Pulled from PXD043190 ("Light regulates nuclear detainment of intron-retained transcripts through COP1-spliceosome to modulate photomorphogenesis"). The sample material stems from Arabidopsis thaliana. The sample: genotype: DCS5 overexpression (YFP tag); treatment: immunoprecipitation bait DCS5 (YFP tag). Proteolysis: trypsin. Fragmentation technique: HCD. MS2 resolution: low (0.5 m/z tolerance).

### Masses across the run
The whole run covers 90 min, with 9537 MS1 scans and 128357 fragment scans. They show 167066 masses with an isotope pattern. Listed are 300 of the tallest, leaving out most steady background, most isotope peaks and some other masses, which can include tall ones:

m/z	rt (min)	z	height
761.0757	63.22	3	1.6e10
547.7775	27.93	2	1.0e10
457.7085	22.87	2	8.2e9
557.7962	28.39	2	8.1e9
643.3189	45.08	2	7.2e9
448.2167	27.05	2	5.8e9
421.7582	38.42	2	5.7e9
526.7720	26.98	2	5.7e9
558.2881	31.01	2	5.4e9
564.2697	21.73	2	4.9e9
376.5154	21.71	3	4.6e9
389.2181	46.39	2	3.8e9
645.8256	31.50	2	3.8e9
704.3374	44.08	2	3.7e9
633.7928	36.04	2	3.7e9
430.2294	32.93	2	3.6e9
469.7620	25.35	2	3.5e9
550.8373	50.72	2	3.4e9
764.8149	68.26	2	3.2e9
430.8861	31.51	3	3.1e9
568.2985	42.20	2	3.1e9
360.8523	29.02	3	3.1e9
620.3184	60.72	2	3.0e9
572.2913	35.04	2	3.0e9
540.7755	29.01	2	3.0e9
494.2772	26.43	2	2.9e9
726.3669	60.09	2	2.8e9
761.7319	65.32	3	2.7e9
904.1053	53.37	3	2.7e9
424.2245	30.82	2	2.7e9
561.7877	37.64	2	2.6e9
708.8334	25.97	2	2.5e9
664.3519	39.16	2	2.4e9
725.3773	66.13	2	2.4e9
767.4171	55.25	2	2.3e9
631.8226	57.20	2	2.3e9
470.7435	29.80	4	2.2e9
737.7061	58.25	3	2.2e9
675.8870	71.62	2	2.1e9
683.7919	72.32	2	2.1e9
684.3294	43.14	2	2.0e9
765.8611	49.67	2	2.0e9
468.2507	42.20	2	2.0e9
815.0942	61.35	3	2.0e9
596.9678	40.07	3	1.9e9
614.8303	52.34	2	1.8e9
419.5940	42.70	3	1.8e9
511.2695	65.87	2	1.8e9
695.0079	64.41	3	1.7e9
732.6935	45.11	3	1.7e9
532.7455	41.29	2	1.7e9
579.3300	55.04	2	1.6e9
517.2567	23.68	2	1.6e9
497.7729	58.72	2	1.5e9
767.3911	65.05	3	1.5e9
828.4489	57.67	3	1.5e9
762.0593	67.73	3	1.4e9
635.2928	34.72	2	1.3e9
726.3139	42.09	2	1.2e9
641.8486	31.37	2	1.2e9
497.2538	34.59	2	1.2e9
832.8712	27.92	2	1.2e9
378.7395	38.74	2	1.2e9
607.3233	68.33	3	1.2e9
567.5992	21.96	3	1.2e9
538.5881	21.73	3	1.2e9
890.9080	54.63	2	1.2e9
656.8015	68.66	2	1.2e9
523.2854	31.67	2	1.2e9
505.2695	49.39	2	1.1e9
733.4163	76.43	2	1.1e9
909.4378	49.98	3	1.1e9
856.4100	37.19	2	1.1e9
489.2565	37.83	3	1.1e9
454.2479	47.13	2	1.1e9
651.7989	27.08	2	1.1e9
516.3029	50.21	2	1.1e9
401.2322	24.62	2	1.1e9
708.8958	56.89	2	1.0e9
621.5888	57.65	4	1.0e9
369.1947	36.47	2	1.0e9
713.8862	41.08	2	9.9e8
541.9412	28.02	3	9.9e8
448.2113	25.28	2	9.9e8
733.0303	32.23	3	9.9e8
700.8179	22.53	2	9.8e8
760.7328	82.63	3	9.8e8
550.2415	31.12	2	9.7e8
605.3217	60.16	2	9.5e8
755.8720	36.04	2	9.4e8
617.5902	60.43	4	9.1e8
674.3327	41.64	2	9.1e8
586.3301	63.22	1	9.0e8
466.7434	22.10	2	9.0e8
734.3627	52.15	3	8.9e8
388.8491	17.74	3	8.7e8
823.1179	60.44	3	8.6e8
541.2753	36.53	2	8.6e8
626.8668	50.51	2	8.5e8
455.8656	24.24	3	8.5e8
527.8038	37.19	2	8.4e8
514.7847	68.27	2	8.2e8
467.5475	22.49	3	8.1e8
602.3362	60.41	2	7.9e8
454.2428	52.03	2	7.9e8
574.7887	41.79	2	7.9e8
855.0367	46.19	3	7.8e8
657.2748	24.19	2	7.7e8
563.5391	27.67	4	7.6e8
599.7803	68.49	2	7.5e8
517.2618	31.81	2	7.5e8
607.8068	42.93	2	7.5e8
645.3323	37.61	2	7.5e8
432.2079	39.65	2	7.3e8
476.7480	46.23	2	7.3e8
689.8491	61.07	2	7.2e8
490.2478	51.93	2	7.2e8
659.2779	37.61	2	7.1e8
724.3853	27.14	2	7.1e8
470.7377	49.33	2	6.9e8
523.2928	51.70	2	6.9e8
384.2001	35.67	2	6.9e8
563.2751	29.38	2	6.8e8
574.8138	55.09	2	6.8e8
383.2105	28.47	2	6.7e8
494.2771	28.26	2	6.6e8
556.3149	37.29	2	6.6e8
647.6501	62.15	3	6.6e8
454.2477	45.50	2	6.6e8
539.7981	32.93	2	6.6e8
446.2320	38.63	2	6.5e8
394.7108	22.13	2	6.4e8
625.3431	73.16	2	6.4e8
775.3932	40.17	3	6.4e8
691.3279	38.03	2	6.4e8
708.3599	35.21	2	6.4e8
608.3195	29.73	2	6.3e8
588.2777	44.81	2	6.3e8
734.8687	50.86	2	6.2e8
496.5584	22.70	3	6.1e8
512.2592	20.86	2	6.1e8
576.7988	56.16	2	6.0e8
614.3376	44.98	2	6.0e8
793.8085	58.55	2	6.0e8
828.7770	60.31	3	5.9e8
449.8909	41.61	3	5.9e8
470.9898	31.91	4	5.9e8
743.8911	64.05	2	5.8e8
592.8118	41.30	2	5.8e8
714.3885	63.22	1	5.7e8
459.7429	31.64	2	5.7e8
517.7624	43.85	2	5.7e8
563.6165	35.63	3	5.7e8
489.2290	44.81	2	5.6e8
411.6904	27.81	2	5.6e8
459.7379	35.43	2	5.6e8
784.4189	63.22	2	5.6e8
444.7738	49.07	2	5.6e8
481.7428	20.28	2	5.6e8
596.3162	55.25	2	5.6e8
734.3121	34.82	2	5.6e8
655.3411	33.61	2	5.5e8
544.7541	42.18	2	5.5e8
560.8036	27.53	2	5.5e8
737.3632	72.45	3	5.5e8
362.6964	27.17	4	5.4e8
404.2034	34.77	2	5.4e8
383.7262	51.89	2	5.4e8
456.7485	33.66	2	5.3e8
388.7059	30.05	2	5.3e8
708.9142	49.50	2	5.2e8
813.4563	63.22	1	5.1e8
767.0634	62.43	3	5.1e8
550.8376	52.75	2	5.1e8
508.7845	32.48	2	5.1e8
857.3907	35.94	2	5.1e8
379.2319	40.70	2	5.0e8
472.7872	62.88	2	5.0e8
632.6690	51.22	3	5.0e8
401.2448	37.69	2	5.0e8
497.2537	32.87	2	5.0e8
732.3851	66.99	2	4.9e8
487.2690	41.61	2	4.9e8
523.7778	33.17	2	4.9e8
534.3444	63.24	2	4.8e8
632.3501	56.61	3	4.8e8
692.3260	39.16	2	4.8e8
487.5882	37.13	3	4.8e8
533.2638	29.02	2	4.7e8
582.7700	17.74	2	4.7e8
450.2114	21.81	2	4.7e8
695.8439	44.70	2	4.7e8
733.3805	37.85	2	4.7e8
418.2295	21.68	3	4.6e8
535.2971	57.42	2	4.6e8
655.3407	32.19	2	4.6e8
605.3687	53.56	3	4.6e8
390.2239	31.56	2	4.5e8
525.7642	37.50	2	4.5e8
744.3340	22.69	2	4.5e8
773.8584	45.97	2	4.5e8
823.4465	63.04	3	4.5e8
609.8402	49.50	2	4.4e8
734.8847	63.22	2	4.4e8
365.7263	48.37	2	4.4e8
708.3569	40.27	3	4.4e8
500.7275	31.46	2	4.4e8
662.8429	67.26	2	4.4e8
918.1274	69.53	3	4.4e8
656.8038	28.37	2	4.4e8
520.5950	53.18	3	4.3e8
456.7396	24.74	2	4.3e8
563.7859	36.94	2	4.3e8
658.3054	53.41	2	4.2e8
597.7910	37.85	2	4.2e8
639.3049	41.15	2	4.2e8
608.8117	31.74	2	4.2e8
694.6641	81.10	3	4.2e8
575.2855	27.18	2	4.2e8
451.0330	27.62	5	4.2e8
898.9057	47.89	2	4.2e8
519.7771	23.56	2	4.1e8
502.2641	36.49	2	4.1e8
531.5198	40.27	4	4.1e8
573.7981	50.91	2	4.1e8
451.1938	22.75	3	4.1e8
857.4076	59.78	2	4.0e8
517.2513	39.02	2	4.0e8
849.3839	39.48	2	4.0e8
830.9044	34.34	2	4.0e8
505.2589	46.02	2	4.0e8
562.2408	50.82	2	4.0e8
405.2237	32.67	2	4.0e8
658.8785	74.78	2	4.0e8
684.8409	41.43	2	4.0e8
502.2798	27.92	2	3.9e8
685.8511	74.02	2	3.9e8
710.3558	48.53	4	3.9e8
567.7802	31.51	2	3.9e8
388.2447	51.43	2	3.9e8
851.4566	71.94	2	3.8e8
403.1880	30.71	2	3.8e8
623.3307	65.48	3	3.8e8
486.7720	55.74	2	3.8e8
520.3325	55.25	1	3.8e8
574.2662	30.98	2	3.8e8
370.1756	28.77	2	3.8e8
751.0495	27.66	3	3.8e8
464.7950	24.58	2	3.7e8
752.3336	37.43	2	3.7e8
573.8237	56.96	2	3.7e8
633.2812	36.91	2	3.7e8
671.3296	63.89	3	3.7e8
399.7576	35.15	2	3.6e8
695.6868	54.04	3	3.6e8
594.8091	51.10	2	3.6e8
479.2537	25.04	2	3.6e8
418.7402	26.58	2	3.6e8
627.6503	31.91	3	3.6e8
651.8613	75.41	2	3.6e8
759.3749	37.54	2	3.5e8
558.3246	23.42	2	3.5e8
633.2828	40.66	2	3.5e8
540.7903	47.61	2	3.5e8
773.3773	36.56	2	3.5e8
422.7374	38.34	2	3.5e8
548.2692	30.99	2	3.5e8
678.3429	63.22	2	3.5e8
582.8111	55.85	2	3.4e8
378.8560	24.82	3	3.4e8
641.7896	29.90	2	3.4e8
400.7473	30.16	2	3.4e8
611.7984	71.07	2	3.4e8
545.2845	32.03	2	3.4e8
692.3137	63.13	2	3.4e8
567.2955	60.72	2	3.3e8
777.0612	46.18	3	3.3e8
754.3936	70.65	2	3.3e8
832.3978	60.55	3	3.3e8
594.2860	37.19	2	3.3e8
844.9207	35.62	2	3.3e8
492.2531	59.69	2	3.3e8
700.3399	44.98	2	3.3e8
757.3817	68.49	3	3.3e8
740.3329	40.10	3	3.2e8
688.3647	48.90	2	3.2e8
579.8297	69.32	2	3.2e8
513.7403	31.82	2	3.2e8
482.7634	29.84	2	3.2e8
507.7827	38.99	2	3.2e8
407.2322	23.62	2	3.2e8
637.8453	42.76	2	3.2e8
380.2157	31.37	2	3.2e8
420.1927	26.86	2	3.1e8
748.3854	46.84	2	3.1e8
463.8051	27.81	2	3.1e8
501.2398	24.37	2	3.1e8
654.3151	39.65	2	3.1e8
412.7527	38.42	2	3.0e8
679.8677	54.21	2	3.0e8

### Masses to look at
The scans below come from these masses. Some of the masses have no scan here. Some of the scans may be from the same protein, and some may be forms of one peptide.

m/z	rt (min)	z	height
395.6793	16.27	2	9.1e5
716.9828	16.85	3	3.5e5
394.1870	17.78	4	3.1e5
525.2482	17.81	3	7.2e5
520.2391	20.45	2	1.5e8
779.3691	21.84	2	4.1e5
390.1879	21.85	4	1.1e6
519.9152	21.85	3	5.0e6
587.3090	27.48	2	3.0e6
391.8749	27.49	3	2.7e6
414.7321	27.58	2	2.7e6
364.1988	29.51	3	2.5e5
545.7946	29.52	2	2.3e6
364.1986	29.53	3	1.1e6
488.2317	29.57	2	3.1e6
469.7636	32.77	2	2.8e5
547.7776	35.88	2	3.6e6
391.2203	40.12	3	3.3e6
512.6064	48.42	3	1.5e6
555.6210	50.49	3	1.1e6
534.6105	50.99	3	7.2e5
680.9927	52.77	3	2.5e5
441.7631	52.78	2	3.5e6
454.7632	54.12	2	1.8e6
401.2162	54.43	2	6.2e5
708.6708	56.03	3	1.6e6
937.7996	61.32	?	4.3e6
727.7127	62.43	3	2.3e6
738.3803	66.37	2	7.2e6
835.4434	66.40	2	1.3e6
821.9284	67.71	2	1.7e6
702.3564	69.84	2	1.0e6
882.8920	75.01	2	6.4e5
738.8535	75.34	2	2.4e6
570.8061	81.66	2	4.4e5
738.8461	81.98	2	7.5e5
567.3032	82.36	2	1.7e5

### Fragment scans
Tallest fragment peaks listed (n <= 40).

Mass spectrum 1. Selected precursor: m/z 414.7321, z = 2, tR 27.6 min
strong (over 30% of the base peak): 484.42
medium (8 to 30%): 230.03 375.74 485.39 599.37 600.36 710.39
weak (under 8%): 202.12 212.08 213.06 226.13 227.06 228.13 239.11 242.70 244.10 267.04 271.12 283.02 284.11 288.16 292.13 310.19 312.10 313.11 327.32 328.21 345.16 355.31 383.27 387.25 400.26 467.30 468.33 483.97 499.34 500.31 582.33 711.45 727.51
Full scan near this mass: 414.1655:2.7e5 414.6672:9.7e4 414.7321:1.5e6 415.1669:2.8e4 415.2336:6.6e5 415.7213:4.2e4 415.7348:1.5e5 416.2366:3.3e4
Proposed sequence: TQDPVLR
Certainty: very strong
Alternative assignments: none
Source protein: Glutamate synthase 1 [NADH], chloroplastic (GLT1, Q9LV03)
Peaks accounted for: 288.16 -> y2, 387.25 -> y3, 484.42 -> y4, 599.37 -> y5, 727.51 -> y6, 230.03 -> b2, 345.16 -> b3, 467.30 -> y4-NH3, 582.33 -> y5-NH3, 710.39 -> y6-NH3, 212.08 -> b2-H2O, 202.12 -> a2, 468.33 -> y4-NH3 isotope, 485.39 -> y4 isotope, 600.36 -> y5 isotope, 711.45 -> y6-NH3 isotope

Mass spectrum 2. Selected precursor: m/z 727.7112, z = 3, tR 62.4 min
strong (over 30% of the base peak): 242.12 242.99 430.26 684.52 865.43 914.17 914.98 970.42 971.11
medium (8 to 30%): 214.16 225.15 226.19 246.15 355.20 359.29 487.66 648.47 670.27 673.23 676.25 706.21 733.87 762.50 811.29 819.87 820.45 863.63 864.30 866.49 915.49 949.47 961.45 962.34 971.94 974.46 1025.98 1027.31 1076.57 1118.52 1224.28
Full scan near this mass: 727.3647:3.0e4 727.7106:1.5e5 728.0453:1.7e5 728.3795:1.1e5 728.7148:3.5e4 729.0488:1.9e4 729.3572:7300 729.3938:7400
Proposed sequence: LQLTSDGDKFQQFQDALVK
Certainty: very strong
Alternative assignments: none
Source protein: Alpha-taxilin-like protein (At5g50840, F4KAG0)
Peaks accounted for: 246.15 -> y2, 359.29 -> y3, 430.26 -> y4, 673.23 -> y6, 820.45 -> y7, 1076.57 -> y9, 676.25 -> y11 2+, 733.87 -> y12 2+, 762.50 -> y13 2+, 819.87 -> y14 2+, 863.63 -> y15 2+, 914.17 -> y16 2+, 970.42 -> y17 2+, 242.12 -> b2, 355.20 -> b3, 961.45 -> y17-H2O 2+, 225.15 -> b2-NH3, 214.16 -> a2, 1025.98 -> y18-NH3 2+ or y18-H2O 2+

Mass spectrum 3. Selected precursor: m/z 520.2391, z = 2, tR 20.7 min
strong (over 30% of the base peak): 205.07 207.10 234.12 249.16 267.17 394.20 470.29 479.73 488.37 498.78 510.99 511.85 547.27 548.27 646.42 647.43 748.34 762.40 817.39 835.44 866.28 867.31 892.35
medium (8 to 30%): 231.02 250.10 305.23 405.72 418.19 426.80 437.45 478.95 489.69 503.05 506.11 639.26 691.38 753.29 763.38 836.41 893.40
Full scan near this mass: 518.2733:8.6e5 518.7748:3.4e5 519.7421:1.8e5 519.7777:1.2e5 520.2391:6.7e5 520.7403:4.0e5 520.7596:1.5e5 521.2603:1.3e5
Proposed sequence: not identified

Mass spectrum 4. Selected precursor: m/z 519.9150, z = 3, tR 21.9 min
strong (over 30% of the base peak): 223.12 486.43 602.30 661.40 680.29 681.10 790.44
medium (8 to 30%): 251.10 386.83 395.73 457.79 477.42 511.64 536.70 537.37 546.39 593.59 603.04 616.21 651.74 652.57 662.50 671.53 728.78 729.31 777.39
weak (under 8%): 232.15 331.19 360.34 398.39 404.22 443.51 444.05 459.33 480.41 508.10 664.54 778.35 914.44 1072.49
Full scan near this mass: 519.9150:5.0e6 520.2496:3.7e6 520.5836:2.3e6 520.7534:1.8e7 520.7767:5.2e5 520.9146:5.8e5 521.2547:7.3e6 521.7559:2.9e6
Proposed sequence: TPGVMGTHDEETRK
Certainty: very strong
Alternative assignments: none
Source protein: Phospholipase D delta (PLDDELTA, Q9C5Y0)
Peaks accounted for: 404.22 -> y3, 777.39 -> y6, 914.44 -> y7, 457.79 -> y7 2+, 1072.49 -> y9, 536.70 -> y9 2+, 602.30 -> y10 2+, 651.74 -> y11 2+, 680.29 -> y12 2+, 729.31 -> y13 2+, 486.43 -> b5, 593.59 -> y10-H2O 2+, 671.53 -> y12-H2O 2+, 778.35 -> y6 isotope

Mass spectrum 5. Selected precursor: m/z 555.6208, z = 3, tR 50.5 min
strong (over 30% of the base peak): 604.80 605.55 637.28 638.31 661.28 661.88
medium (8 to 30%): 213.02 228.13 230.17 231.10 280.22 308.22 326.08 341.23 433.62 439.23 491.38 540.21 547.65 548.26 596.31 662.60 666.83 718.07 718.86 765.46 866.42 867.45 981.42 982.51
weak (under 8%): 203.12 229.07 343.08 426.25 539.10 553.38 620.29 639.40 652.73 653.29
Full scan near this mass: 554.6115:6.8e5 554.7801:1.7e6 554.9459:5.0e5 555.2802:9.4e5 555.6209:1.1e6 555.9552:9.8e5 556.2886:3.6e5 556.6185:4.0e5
Proposed sequence: ETLLNLDTKPYSDR
Certainty: very strong
Alternative assignments: none
Source protein: Glutamine synthetase, chloroplastic/mitochondrial (GLN2, Q43127)
Peaks accounted for: 540.21 -> y4, 637.28 -> y5, 765.46 -> y6, 866.42 -> y7, 433.62 -> y7 2+, 981.42 -> y8, 491.38 -> y8 2+, 547.65 -> y9 2+, 604.80 -> y10 2+, 661.28 -> y11 2+, 718.07 -> y12 2+, 231.10 -> b2, 620.29 -> y5-NH3, 213.02 -> b2-H2O, 326.08 -> b3-H2O, 439.23 -> b4-H2O, 553.38 -> b5-H2O, 203.12 -> a2, 638.31 -> y5 isotope, 867.45 -> y7 isotope, 982.51 -> y8 isotope

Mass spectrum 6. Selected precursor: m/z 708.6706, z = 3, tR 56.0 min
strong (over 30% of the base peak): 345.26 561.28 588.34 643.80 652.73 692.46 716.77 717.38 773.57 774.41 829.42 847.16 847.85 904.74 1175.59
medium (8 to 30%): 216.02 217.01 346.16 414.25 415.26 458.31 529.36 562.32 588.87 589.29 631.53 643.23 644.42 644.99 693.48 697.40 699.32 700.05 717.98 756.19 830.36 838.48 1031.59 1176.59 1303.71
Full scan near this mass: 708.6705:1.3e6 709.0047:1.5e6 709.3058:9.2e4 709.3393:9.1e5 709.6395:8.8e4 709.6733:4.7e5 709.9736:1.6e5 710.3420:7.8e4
Proposed sequence: ESTNFLEQGSSDHYAIGLR
Certainty: very strong
Alternative assignments: none
Source protein: hypothetical protein (AXX17_At5g05620, A0A384L334)
Peaks accounted for: 345.26 -> y3, 458.31 -> y4, 529.36 -> y5, 692.46 -> y6, 829.42 -> y7, 1031.59 -> y9, 1175.59 -> y11, 588.34 -> y11 2+, 1303.71 -> y12, 652.73 -> y12 2+, 773.57 -> y14 2+, 847.16 -> y15 2+, 414.25 -> b4-H2O, 561.28 -> b5-H2O, 716.77 -> b13 2+ or y13 2+, 562.32 -> b5-H2O isotope, 693.48 -> y6 isotope, 830.36 -> y7 isotope, 1176.59 -> y11 isotope

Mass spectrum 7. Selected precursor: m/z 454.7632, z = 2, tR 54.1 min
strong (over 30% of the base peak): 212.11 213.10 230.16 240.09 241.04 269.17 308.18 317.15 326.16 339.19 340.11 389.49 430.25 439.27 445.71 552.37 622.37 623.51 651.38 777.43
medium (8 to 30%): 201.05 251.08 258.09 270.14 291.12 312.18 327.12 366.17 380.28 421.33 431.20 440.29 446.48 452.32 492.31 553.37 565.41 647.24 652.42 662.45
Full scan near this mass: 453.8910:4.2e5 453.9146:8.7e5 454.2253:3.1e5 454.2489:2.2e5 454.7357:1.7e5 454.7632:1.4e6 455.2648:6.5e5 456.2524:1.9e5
Proposed sequence: QEVLLGHL
Certainty: very strong
Alternative assignments: none
Source protein: V-type proton ATPase subunit H (VHA-H, Q9LX65)
Peaks accounted for: 269.17 -> y2, 326.16 -> y3, 439.27 -> y4, 552.37 -> y5, 651.38 -> y6, 258.09 -> b2, 777.43 -> b7, 251.08 -> y2-H2O, 308.18 -> y3-H2O, 240.09 -> b2-H2O, 241.04 -> b2-NH3, 339.19 -> b3-H2O, 452.32 -> b4-H2O, 565.41 -> b5-H2O, 622.37 -> b6-H2O, 230.16 -> a2, 445.71 -> prec-H2O 2+, 440.29 -> y4 isotope, 553.37 -> y5 isotope, 623.51 -> b6-H2O isotope

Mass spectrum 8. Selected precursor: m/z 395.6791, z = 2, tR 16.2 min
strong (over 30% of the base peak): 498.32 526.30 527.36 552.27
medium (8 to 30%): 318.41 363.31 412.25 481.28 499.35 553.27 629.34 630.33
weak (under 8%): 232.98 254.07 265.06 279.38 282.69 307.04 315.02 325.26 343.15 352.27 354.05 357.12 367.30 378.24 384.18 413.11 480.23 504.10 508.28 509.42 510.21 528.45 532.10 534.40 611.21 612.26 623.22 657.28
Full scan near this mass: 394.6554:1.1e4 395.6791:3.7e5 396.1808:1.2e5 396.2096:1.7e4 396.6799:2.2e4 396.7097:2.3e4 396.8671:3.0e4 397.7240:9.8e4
Proposed sequence: RPASNMD
Certainty: strong
Alternative assignments: none
Source protein: Glutamine synthetase, chloroplastic/mitochondrial (GLN2, Q43127) (or a close relative)
Peaks accounted for: 265.06 -> y2, 254.07 -> b2, 325.26 -> b3, 412.25 -> b4, 526.30 -> b5, 657.28 -> b6, 508.28 -> b5-H2O, 498.32 -> a5, 629.34 -> a6, 413.11 -> b4 isotope, 527.36 -> b5 isotope

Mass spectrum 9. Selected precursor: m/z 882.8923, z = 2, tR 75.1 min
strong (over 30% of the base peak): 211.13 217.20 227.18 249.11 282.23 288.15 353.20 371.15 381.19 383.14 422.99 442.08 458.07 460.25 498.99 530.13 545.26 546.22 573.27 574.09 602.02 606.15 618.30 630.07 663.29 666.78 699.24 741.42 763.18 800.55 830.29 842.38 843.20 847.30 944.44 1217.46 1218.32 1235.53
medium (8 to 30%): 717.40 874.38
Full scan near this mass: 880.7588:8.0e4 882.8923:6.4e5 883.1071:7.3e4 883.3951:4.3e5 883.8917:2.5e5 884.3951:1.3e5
Proposed sequence: DGSEALGSMGNDTPLAVM
Certainty: strong
Alternative assignments: none
Source protein: Glutamate synthase 1 [NADH], chloroplastic (GLT1, Q9LV03)
Peaks accounted for: 249.11 -> y2, 530.13 -> y5, 460.25 -> b5, 573.27 -> b6, 630.07 -> b7, 717.40 -> b8, 1235.53 -> b13, 371.15 -> b4-H2O, 442.08 -> b5-H2O, 699.24 -> b8-H2O, 574.09 -> b6 isotope

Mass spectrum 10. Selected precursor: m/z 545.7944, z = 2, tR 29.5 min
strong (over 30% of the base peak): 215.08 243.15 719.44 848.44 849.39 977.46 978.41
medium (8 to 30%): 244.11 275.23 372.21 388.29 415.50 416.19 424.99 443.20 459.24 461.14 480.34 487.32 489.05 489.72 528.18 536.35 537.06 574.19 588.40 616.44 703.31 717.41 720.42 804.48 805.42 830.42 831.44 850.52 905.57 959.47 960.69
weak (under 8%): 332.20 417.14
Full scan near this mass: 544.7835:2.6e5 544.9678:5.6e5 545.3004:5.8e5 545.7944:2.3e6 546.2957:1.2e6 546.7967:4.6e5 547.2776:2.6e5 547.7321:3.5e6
Proposed sequence: IEEMEAIKK
Certainty: very strong
Alternative assignments: none
Source protein: Glutamate synthase 1 [NADH], chloroplastic (GLT1, Q9LV03)
Peaks accounted for: 275.23 -> y2, 388.29 -> y3, 459.24 -> y4, 588.40 -> y5, 719.44 -> y6, 848.44 -> y7, 424.99 -> y7 2+, 977.46 -> y8, 243.15 -> b2, 372.21 -> b3, 703.31 -> b6, 830.42 -> y7-H2O, 959.47 -> y8-H2O, 215.08 -> a2, 537.06 -> prec-H2O 2+, 720.42 -> y6 isotope, 849.39 -> y7 isotope, 978.41 -> y8 isotope

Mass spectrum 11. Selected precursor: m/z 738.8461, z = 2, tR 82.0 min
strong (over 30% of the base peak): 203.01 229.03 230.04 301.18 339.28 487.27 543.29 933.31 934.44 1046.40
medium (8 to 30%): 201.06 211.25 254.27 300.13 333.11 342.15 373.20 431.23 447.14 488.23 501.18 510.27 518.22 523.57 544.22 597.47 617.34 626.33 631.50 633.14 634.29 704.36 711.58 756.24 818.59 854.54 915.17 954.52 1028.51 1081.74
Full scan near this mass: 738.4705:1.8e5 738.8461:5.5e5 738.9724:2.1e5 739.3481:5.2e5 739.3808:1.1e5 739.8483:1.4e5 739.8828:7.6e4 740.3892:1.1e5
Proposed sequence: TQAWSDEDLLDAL
Certainty: very strong
Alternative assignments: none
Source protein: V-type proton ATPase subunit H (VHA-H, Q9LX65)
Peaks accounted for: 203.01 -> y2, 431.23 -> y4, 230.04 -> b2, 301.18 -> b3, 487.27 -> b4, 933.31 -> b8, 1046.40 -> b9, 300.13 -> y3-H2O, 915.17 -> b8-H2O, 1028.51 -> b9-H2O, 934.44 -> b8 isotope

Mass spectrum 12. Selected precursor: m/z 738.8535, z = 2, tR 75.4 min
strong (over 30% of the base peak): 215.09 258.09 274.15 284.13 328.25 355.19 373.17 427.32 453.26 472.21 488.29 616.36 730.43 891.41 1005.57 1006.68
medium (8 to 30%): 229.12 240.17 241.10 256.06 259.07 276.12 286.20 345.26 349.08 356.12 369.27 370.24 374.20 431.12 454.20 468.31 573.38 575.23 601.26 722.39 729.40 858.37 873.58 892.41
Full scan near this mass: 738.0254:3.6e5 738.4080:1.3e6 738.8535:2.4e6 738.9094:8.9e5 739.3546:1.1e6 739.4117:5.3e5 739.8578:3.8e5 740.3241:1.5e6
Proposed sequence: VSGEVPWFGIEQE
Certainty: moderate
Alternative assignments: none
Source protein: Glutamine synthetase, chloroplastic/mitochondrial (GLN2, Q43127), if the peptide is right
Peaks accounted for: 276.12 -> y2, 575.23 -> y5, 722.39 -> y6, 1005.57 -> y8, 373.17 -> b4, 472.21 -> b5, 355.19 -> b4-H2O, 345.26 -> a4, 374.20 -> b4 isotope, 1006.68 -> y8 isotope

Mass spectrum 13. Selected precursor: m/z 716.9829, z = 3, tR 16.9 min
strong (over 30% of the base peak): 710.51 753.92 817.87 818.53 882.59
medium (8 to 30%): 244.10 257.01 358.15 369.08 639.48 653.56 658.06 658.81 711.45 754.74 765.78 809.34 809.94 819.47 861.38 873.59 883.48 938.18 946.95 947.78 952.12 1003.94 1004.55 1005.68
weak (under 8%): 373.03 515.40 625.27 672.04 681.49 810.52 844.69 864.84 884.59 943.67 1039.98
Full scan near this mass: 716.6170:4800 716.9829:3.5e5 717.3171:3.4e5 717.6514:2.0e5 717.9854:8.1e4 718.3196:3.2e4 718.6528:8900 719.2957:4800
Proposed sequence: AANEEQSNNSSRPSGSGEAEK
Certainty: very strong
Alternative assignments: none
Source protein: Lysine-specific demethylase JMJ27 (JMJ27, Q8VYB9)
Peaks accounted for: 861.38 -> y9, 653.56 -> y13 2+, 710.51 -> y14 2+, 753.92 -> y15 2+, 817.87 -> y16 2+, 882.59 -> y17 2+, 946.95 -> y18 2+, 1003.94 -> y19 2+, 257.01 -> b3, 765.78 -> b15 2+, 873.59 -> y17-H2O 2+, 625.27 -> b6-H2O, 358.15 -> a4, 369.08 -> y11 3+ or b4-NH3

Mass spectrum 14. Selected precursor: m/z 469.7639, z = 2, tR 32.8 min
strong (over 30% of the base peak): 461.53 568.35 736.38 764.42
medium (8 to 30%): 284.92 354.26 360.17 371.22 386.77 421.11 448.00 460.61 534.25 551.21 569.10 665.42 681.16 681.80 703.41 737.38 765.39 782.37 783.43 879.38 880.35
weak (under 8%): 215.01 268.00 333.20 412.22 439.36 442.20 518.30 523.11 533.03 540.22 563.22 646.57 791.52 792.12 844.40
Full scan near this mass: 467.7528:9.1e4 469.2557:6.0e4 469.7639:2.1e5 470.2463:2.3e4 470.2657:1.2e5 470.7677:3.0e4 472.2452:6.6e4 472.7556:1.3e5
Proposed sequence: RTYFPVR
Certainty: very strong
Alternative assignments: none
Source protein: Phospholipase D delta (PLDDELTA, Q9C5Y0)
Peaks accounted for: 371.22 -> y3, 518.30 -> y4, 681.16 -> y5, 782.37 -> y6, 421.11 -> b3, 568.35 -> b4, 284.92 -> b4 2+, 665.42 -> b5, 764.42 -> b6, 354.26 -> y3-NH3, 551.21 -> b4-NH3, 540.22 -> a4, 460.61 -> prec-H2O 2+, 765.39 -> b6 isotope

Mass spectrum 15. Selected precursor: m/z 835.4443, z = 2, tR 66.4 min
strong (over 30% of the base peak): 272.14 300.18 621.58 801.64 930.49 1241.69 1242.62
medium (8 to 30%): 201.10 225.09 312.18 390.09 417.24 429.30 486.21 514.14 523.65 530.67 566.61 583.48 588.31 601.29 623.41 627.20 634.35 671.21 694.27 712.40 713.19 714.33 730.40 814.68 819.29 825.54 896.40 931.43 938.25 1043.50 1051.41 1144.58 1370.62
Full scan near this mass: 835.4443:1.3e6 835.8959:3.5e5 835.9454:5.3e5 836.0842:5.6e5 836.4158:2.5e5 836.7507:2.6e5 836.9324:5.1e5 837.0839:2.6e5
Proposed sequence: LWEPTLEAEALAAQK
Certainty: very strong
Alternative assignments: none
Source protein: Glutamine synthetase, chloroplastic/mitochondrial (GLN2, Q43127)
Peaks accounted for: 417.24 -> y4, 601.29 -> y6, 730.40 -> y7, 801.64 -> y8, 930.49 -> y9, 1043.50 -> y10, 1144.58 -> y11, 1241.69 -> y12, 621.58 -> y12 2+, 1370.62 -> y13, 300.18 -> b2, 429.30 -> b3, 627.20 -> b5, 272.14 -> a2, 712.40 -> a6 or y7-H2O, 931.43 -> y9 isotope, 1242.62 -> y12 isotope

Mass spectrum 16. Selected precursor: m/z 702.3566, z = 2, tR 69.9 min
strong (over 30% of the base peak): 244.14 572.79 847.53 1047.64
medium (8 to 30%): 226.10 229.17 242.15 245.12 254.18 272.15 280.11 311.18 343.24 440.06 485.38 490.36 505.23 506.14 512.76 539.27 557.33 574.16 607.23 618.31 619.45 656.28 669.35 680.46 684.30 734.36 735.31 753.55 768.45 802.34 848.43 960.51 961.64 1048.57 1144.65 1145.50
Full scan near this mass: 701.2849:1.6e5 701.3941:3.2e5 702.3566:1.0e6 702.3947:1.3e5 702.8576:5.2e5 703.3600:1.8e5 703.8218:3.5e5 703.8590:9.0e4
Proposed sequence: GDSPSLLDEFVPK
Certainty: very strong
Alternative assignments: none
Source protein: hypothetical protein (AXX17_At5g05620, A0A384L334)
Peaks accounted for: 244.14 -> y2, 343.24 -> y3, 490.36 -> y4, 619.45 -> y5, 734.36 -> y6, 847.53 -> y7, 960.51 -> y8, 1047.64 -> y9, 1144.65 -> y10, 572.79 -> y10 2+, 557.33 -> b6, 226.10 -> y2-H2O, 242.15 -> b3-H2O, 539.27 -> b6-H2O, 735.31 -> y6 isotope, 848.43 -> y7 isotope, 961.64 -> y8 isotope, 1048.57 -> y9 isotope, 1145.50 -> y10 isotope

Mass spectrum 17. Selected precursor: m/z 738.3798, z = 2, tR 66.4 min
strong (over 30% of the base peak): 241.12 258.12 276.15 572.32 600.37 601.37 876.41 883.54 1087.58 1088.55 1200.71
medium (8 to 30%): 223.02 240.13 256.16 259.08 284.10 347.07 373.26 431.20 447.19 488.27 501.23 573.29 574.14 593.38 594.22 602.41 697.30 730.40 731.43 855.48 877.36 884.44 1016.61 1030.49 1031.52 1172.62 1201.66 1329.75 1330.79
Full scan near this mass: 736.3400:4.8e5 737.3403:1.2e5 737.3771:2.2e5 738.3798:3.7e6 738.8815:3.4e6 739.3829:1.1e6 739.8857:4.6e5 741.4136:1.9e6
Proposed sequence: KVSGEVPWFGIEQ
Certainty: very strong
Alternative assignments: none
Source protein: Glutamine synthetase, chloroplastic/mitochondrial (GLN2, Q43127)
Peaks accounted for: 276.15 -> y2, 593.38 -> y5, 876.41 -> y7, 501.23 -> b5, 600.37 -> b6, 697.30 -> b7, 883.54 -> b8, 1030.49 -> b9, 1087.58 -> b10, 1200.71 -> b11, 1329.75 -> b12, 258.12 -> y2-H2O, 855.48 -> a8, 877.36 -> y7 isotope, 884.44 -> b8 isotope, 1088.55 -> b10 isotope, 1201.66 -> b11 isotope, 1330.79 -> b12 isotope

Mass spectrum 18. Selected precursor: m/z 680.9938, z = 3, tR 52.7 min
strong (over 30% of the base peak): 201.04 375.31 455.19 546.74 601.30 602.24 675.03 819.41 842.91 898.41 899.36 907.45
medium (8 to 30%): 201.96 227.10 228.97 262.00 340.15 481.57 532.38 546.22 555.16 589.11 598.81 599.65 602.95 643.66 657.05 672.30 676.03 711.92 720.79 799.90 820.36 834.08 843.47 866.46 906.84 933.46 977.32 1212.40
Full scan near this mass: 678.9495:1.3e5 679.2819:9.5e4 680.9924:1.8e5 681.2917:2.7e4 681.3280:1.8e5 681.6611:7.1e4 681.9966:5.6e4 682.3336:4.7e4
Proposed sequence: EVQSDHFHEIFAPELDK
Certainty: very strong
Alternative assignments: none
Source protein: Carbon catabolite repressor protein 4 homolog 2 (CCR4-2, Q9M2F8)
Peaks accounted for: 262.00 -> y2, 375.31 -> y3, 601.30 -> y5, 672.30 -> y6, 819.41 -> y7, 599.65 -> y10 2+, 842.91 -> y14 2+, 906.84 -> y15 2+, 228.97 -> b2, 555.16 -> b9 2+, 720.79 -> b12 2+, 340.15 -> b3-NH3, 546.22 -> b9-H2O 2+, 602.95 -> b10-H2O 2+, 711.92 -> b12-H2O 2+, 201.04 -> a2, 834.08 -> b14 2+ or y14-H2O 2+, 675.03 -> prec-H2O 3+, 602.24 -> y5 isotope, 820.36 -> y7 isotope

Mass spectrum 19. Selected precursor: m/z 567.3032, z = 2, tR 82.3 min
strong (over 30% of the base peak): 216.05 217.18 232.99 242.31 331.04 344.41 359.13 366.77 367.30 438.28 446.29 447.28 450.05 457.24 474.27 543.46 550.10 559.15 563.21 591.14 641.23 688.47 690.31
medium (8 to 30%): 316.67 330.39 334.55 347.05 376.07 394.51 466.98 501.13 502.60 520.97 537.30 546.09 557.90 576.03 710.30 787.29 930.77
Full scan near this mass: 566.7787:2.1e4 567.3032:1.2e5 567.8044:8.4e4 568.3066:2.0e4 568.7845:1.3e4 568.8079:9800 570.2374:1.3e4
Proposed sequence: ISGWFPVLGAS
Certainty: weak
Alternative assignments: none
Source protein: Phospholipase D delta (PLDDELTA, Q9C5Y0), if the peptide is right
Peaks accounted for: 347.05 -> y4, 446.29 -> y5, 543.46 -> y6, 690.31 -> y7, 591.14 -> b5, 688.47 -> b6, 787.29 -> b7, 559.15 -> prec-NH3 2+

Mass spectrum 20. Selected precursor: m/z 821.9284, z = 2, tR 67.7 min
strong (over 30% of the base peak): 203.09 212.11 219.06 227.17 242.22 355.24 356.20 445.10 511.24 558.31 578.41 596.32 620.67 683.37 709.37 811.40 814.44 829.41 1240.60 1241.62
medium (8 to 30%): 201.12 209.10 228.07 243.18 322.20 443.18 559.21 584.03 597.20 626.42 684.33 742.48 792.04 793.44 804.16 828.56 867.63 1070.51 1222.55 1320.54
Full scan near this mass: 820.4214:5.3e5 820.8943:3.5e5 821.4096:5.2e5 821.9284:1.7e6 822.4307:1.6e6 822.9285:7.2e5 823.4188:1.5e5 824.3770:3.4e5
Proposed sequence: ILESDPSSPGSLGIAIS
Certainty: very strong
Alternative assignments: none
Source protein: tryptophan synthase (AXX17_At5g35860, A0A178UFQ0)
Peaks accounted for: 219.06 -> y2, 814.44 -> y9, 227.17 -> b2, 356.20 -> b3, 443.18 -> b4, 558.31 -> b5, 742.48 -> b7, 829.41 -> b8, 1070.51 -> b11, 1240.60 -> b13, 201.12 -> y2-H2O, 209.10 -> b2-H2O, 811.40 -> b8-H2O, 1222.55 -> b13-H2O, 559.21 -> b5 isotope, 1241.62 -> b13 isotope

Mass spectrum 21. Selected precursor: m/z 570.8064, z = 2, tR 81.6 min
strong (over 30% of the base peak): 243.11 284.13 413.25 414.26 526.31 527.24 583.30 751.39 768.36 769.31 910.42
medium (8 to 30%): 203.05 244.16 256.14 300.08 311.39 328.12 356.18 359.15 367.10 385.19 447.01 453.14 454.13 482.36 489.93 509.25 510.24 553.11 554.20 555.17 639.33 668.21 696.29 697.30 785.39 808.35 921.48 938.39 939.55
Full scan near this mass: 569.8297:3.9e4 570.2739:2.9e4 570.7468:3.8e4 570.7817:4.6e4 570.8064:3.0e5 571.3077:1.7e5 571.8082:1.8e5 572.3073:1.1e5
Proposed sequence: NAGLPWELGLA
Certainty: very strong
Alternative assignments: none
Source protein: Glutamate synthase 1 [NADH], chloroplastic (GLT1, Q9LV03)
Peaks accounted for: 203.05 -> y2, 785.39 -> y7, 243.11 -> b3, 356.18 -> b4, 453.14 -> b5, 639.33 -> b6, 768.36 -> b7, 938.39 -> b9, 921.48 -> b9-NH3, 328.12 -> a4, 769.31 -> b7 isotope, 939.55 -> b9 isotope

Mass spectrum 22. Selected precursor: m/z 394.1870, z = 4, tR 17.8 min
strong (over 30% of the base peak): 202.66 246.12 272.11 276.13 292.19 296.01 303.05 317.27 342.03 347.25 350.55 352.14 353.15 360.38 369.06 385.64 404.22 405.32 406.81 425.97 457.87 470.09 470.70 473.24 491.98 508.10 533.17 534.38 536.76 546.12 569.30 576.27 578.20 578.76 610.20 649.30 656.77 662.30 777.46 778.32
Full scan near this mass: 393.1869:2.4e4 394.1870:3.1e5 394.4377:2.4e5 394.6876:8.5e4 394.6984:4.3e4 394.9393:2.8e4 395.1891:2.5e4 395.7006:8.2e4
Against scan 4, the neutral mass is about 16.00 Da heavier. The peaks in common include scan 4's y3, y6, y7 2+ and y9 2+. Moved by the same mass, divided by the ion's charge: scan 4's y10 2+ to 610.20.
Proposed sequence: TPGVM(ox)GTHDEETRK
Certainty: very strong
Alternative assignments: none
Source protein: Phospholipase D delta (PLDDELTA, Q9C5Y0)
Peaks accounted for: 303.05 -> y2, 404.22 -> y3, 533.17 -> y4, 662.30 -> y5, 777.46 -> y6, 457.87 -> y7 2+, 508.10 -> y8 2+, 536.76 -> y9 2+, 610.20 -> y10 2+

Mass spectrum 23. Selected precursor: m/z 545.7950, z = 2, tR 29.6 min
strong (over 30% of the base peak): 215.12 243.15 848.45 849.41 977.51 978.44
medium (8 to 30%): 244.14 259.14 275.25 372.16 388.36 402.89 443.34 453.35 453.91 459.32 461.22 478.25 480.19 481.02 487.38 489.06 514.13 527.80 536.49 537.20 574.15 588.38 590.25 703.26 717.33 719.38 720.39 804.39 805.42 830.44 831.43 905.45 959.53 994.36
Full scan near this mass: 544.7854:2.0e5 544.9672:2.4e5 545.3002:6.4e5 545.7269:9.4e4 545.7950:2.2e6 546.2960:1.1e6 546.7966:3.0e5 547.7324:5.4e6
Same precursor as scan 10 and at about the same time. Recurring here: scan 10's b6, y2, y3, y4, y5, y6, y7 and y8.
Proposed sequence: IEEMEAIKK
Certainty: very strong
Alternative assignments: none
Source protein: Glutamate synthase 1 [NADH], chloroplastic (GLT1, Q9LV03)
Peaks accounted for: 275.25 -> y2, 388.36 -> y3, 459.32 -> y4, 588.38 -> y5, 719.38 -> y6, 848.45 -> y7, 977.51 -> y8, 243.15 -> b2, 372.16 -> b3, 703.26 -> b6, 830.44 -> y7-H2O, 959.53 -> y8-H2O, 215.12 -> a2, 720.39 -> y6 isotope, 849.41 -> y7 isotope, 978.44 -> y8 isotope

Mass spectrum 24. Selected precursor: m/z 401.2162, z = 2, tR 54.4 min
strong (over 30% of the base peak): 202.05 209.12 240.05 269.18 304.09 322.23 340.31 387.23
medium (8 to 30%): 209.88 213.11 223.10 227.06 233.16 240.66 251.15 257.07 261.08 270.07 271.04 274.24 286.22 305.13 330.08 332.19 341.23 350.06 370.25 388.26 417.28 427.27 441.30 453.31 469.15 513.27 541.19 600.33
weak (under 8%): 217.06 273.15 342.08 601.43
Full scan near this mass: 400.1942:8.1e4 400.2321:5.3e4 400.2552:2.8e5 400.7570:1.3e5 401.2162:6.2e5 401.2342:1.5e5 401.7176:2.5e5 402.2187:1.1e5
Proposed sequence: SNFLAHL
Certainty: strong
Alternative assignments: none
Source protein: hypothetical protein (AXX17_At5g05620, A0A384L334)
Peaks accounted for: 269.18 -> y2, 340.31 -> y3, 453.31 -> y4, 600.33 -> y5, 202.05 -> b2, 251.15 -> y2-H2O, 322.23 -> y3-H2O, 332.19 -> b3-NH3, 601.43 -> y5 isotope

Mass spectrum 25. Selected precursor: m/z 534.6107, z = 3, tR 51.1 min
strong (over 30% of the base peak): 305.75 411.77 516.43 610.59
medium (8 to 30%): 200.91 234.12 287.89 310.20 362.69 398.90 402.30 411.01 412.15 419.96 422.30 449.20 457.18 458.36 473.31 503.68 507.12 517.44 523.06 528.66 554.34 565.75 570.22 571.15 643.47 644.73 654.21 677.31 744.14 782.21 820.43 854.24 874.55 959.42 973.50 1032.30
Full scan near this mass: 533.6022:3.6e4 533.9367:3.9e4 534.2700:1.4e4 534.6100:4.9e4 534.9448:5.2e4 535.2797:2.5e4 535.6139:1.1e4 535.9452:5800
Proposed sequence: GHDFIPDPIHAGGLR
Certainty: very strong
Alternative assignments: none
Source protein: tryptophan synthase (AXX17_At5g35860, A0A178UFQ0)
Peaks accounted for: 402.30 -> y4, 473.31 -> y5, 610.59 -> y6, 305.75 -> y6 2+, 362.69 -> y7 2+, 820.43 -> y8, 411.01 -> y8 2+, 516.43 -> y10 2+, 310.20 -> b3, 457.18 -> b4, 570.22 -> b5, 782.21 -> b7, 565.75 -> b10 2+, 528.66 -> prec-H2O 3+

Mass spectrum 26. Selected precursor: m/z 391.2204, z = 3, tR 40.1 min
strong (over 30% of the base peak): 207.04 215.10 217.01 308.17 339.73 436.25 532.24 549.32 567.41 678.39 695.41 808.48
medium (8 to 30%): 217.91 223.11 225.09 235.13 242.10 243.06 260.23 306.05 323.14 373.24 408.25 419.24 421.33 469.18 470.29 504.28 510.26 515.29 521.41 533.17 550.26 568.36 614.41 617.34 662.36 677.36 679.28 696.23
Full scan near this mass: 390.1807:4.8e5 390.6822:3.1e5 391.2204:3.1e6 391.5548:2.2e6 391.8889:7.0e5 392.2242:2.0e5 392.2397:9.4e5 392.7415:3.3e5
Proposed sequence: FSELQGHLIK
Certainty: very strong
Alternative assignments: none
Source protein: Phospholipase D delta (PLDDELTA, Q9C5Y0)
Peaks accounted for: 260.23 -> y2, 373.24 -> y3, 510.26 -> y4, 567.41 -> y5, 695.41 -> y6, 808.48 -> y7, 469.18 -> y8 2+, 235.13 -> b2, 662.36 -> b6, 207.04 -> a2, 696.23 -> y6 isotope

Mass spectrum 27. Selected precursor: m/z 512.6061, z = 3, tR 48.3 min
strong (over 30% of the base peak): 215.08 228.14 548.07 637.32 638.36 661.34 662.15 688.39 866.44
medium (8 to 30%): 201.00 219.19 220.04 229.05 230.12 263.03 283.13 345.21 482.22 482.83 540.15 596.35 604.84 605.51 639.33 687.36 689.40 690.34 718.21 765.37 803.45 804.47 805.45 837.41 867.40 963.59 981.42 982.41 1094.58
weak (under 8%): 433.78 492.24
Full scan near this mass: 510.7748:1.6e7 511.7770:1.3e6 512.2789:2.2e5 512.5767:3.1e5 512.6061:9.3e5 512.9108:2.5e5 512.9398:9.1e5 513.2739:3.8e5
Compared with scan 5, the neutral mass is about 129.04 Da lighter. Shared peaks include scan 5's y6, y7, y7 2+, y8, y9 2+, y10 2+, y11 2+ and y12 2+.
Proposed sequence: TLLNLDTKPYSDR
Certainty: very strong
Alternative assignments: none
Source protein: Glutamine synthetase, chloroplastic/mitochondrial (GLN2, Q43127)
Peaks accounted for: 540.15 -> y4, 637.32 -> y5, 765.37 -> y6, 866.44 -> y7, 433.78 -> y7 2+, 981.42 -> y8, 1094.58 -> y9, 548.07 -> y9 2+, 604.84 -> y10 2+, 661.34 -> y11 2+, 718.21 -> y12 2+, 215.08 -> b2, 482.22 -> y8-H2O 2+, 638.36 -> y5 isotope, 867.40 -> y7 isotope, 982.41 -> y8 isotope

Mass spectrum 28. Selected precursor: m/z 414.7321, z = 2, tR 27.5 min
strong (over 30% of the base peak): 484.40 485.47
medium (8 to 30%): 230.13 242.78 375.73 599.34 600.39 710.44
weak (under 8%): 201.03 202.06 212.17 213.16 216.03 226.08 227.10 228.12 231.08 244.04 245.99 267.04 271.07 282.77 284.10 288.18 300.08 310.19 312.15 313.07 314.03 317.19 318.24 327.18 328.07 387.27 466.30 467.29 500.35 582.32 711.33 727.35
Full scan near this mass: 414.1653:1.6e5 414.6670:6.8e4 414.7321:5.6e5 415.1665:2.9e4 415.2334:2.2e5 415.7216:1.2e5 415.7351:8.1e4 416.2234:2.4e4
The same precursor as scan 1 and at about the same time. Shared peaks include scan 1's b2, y2, y3, y4, y5 and y6.
Proposed sequence: TQDPVLR
Certainty: very strong
Alternative assignments: none
Source protein: Glutamate synthase 1 [NADH], chloroplastic (GLT1, Q9LV03)
Peaks accounted for: 288.18 -> y2, 387.27 -> y3, 484.40 -> y4, 242.78 -> y4 2+, 599.34 -> y5, 727.35 -> y6, 230.13 -> b2, 466.30 -> y4-H2O, 467.29 -> y4-NH3, 582.32 -> y5-NH3, 710.44 -> y6-NH3, 212.17 -> b2-H2O, 327.18 -> b3-H2O, 202.06 -> a2, 317.19 -> a3, 485.47 -> y4 isotope, 600.39 -> y5 isotope, 711.33 -> y6-NH3 isotope

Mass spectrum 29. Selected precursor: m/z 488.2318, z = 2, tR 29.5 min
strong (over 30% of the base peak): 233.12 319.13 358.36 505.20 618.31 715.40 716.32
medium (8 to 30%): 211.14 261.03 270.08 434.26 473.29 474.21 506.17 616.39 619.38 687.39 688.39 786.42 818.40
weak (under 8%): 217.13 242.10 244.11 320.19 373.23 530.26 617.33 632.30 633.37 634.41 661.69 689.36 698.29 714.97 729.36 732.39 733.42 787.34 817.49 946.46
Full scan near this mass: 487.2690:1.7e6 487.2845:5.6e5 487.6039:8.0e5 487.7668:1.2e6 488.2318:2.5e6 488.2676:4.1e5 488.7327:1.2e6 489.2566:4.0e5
Proposed sequence: MEPLADGSR
Certainty: very strong
Alternative assignments: none
Source protein: Glutamate synthase 1 [NADH], chloroplastic (GLT1, Q9LV03)
Peaks accounted for: 319.13 -> y3, 434.26 -> y4, 505.20 -> y5, 618.31 -> y6, 715.40 -> y7, 358.36 -> y7 2+, 261.03 -> b2, 698.29 -> y7-NH3, 233.12 -> a2, 506.17 -> y5 isotope, 619.38 -> y6 isotope, 716.32 -> y7 isotope

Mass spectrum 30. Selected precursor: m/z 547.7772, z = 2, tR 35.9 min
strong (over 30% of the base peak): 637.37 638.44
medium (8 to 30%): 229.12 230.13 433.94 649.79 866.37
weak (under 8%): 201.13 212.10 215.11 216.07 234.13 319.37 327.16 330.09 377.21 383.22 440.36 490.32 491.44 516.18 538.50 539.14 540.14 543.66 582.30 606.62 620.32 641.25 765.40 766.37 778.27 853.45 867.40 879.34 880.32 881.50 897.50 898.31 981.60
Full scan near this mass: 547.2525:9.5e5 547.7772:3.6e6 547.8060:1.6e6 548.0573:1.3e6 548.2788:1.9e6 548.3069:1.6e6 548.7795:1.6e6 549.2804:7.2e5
Relative to scan 27, the neutral mass is about 441.26 Da lighter. The peaks in common include scan 27's y5, y6, y7, y7 2+ and y8.
Proposed sequence: LDTKPYSDR
Certainty: very strong
Alternative assignments: none
Source protein: Glutamine synthetase, chloroplastic/mitochondrial (GLN2, Q43127)
Peaks accounted for: 377.21 -> y3, 637.37 -> y5, 319.37 -> y5 2+, 765.40 -> y6, 383.22 -> y6 2+, 866.37 -> y7, 433.94 -> y7 2+, 981.60 -> y8, 491.44 -> y8 2+, 229.12 -> b2, 330.09 -> b3, 230.13 -> b4 2+, 620.32 -> y5-NH3, 440.36 -> b4-H2O, 201.13 -> a2, 638.44 -> y5 isotope, 867.40 -> y7 isotope

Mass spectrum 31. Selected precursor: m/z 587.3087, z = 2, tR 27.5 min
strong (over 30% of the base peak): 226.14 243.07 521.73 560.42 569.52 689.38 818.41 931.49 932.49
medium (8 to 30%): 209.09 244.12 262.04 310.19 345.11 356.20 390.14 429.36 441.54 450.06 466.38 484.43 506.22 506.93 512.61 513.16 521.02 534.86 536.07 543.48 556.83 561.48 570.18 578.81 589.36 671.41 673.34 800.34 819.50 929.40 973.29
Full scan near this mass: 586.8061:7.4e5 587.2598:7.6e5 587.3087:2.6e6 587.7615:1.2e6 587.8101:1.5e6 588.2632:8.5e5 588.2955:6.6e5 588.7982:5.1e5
Proposed sequence: NQLEEGLKDK
Certainty: very strong
Alternative assignments: none
Source protein: V-type proton ATPase subunit H (VHA-H, Q9LX65)
Peaks accounted for: 262.04 -> y2, 390.14 -> y3, 560.42 -> y5, 689.38 -> y6, 345.11 -> y6 2+, 818.41 -> y7, 931.49 -> y8, 466.38 -> y8 2+, 243.07 -> b2, 356.20 -> b3, 226.14 -> b2-NH3, 671.41 -> y6-H2O or b6, 819.50 -> y7 isotope, 932.49 -> y8 isotope

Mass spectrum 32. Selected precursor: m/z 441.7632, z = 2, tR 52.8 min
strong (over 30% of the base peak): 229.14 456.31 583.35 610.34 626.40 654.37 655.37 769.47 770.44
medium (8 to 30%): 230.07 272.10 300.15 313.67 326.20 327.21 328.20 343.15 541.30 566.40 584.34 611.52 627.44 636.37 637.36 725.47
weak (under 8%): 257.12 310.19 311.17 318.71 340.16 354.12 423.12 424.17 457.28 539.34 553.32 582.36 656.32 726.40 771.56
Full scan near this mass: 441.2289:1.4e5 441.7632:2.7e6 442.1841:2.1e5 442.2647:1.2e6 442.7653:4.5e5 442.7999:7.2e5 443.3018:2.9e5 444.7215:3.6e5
Proposed sequence: LWRPTPL
Certainty: very strong
Alternative assignments: none
Source protein: tryptophan synthase (AXX17_At5g35860, A0A178UFQ0)
Peaks accounted for: 229.14 -> y2, 583.35 -> y5, 769.47 -> y6, 300.15 -> b2, 456.31 -> b3, 553.32 -> b4, 654.37 -> b5, 566.40 -> y5-NH3, 636.37 -> b5-H2O, 272.10 -> a2, 457.28 -> b3 isotope, 584.34 -> y5 isotope, 655.37 -> b5 isotope, 770.44 -> y6 isotope

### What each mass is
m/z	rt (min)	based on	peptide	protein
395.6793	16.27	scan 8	RPASNMD	GLN2 (or a close relative)
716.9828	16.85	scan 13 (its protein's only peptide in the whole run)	AANEEQSNNSSRPSGSGEAEK	JMJ27 (rests on one peptide)
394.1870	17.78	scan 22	TPGVM(ox)GTHDEETRK	PLDDELTA
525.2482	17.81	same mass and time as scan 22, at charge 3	TPGVM(ox)GTHDEETRK	PLDDELTA
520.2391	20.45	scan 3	no label	-
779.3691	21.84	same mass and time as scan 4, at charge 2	TPGVMGTHDEETRK	PLDDELTA
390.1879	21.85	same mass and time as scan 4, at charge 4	TPGVMGTHDEETRK	PLDDELTA
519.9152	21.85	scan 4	TPGVMGTHDEETRK	PLDDELTA
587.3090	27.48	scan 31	NQLEEGLKDK	VHA-H
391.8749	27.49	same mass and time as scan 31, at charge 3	NQLEEGLKDK	VHA-H
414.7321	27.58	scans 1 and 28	TQDPVLR	GLT1
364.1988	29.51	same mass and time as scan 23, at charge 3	IEEMEAIKK	GLT1
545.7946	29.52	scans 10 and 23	IEEMEAIKK	GLT1
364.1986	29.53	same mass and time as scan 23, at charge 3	IEEMEAIKK	GLT1
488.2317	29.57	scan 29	MEPLADGSR	GLT1
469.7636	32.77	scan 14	RTYFPVR	PLDDELTA
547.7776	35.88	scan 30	LDTKPYSDR	GLN2
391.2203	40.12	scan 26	FSELQGHLIK	PLDDELTA
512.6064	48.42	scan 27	TLLNLDTKPYSDR	GLN2
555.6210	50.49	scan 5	ETLLNLDTKPYSDR	GLN2
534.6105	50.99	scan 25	GHDFIPDPIHAGGLR	tryptophan synthase (A0A178UFQ0)
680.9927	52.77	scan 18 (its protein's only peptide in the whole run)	EVQSDHFHEIFAPELDK	CCR4-2 (rests on one peptide)
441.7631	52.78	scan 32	LWRPTPL	tryptophan synthase (A0A178UFQ0)
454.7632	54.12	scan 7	QEVLLGHL	VHA-H
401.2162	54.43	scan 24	SNFLAHL	hypothetical protein (A0A384L334)
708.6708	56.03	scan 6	ESTNFLEQGSSDHYAIGLR	hypothetical protein (A0A384L334)
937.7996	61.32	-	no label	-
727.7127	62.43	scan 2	LQLTSDGDKFQQFQDALVK	Alpha-taxilin-like protein (F4KAG0)
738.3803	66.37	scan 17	KVSGEVPWFGIEQ	GLN2
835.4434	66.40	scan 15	LWEPTLEAEALAAQK	GLN2
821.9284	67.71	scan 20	ILESDPSSPGSLGIAIS	tryptophan synthase (A0A178UFQ0)
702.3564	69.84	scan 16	GDSPSLLDEFVPK	hypothetical protein (A0A384L334)
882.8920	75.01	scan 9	DGSEALGSMGNDTPLAVM	GLT1
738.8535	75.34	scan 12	VSGEVPWFGIEQE (uncertain)	GLN2, if the peptide is right
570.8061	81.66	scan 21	NAGLPWELGLA	GLT1
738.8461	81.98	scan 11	TQAWSDEDLLDAL	VHA-H
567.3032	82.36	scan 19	ISGWFPVLGAS (uncertain)	PLDDELTA, if the peptide is right

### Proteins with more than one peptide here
- Scans 1, 9, 10, 21, 23, 28 and 29: 5 peptides of Glutamate synthase 1 [NADH], chloroplastic (GLT1, Q9LV03). These scans cover residues 614-631, 695-703, 1054-1062, 1202-1212 and 1281-1287 of its 2208 residues.
- Scans 4, 14, 22 and 26: 3 peptides of Phospholipase D delta (PLDDELTA, Q9C5Y0). These scans cover residues 200-206, 314-327 and 818-827 of its 868 residues. Scan 19 may belong here too.
- Scans 5, 8, 15, 17, 27 and 30: 6 peptides of Glutamine synthetase, chloroplastic/mitochondrial (GLN2, Q43127). These scans cover residues 63-76, 176-188, 391-397 and 411-425 of its 430 residues. 1 of the peptides could also come from a close relative. Scan 12 may belong here too.
- Scans 6, 16 and 24: 3 peptides of hypothetical protein (AXX17_At5g05620, A0A384L334). These scans cover residues 127-145, 287-293 and 382-394 of its 1051 residues.
- Scans 7, 11 and 31: 3 peptides of V-type proton ATPase subunit H (VHA-H, Q9LX65). These scans cover residues 293-315 and 327-334 of its 441 residues.
- Scans 20, 25 and 32: 3 peptides of tryptophan synthase (AXX17_At5g35860, A0A178UFQ0). These scans cover residues 130-136, 249-265 and 379-393 of its 506 residues.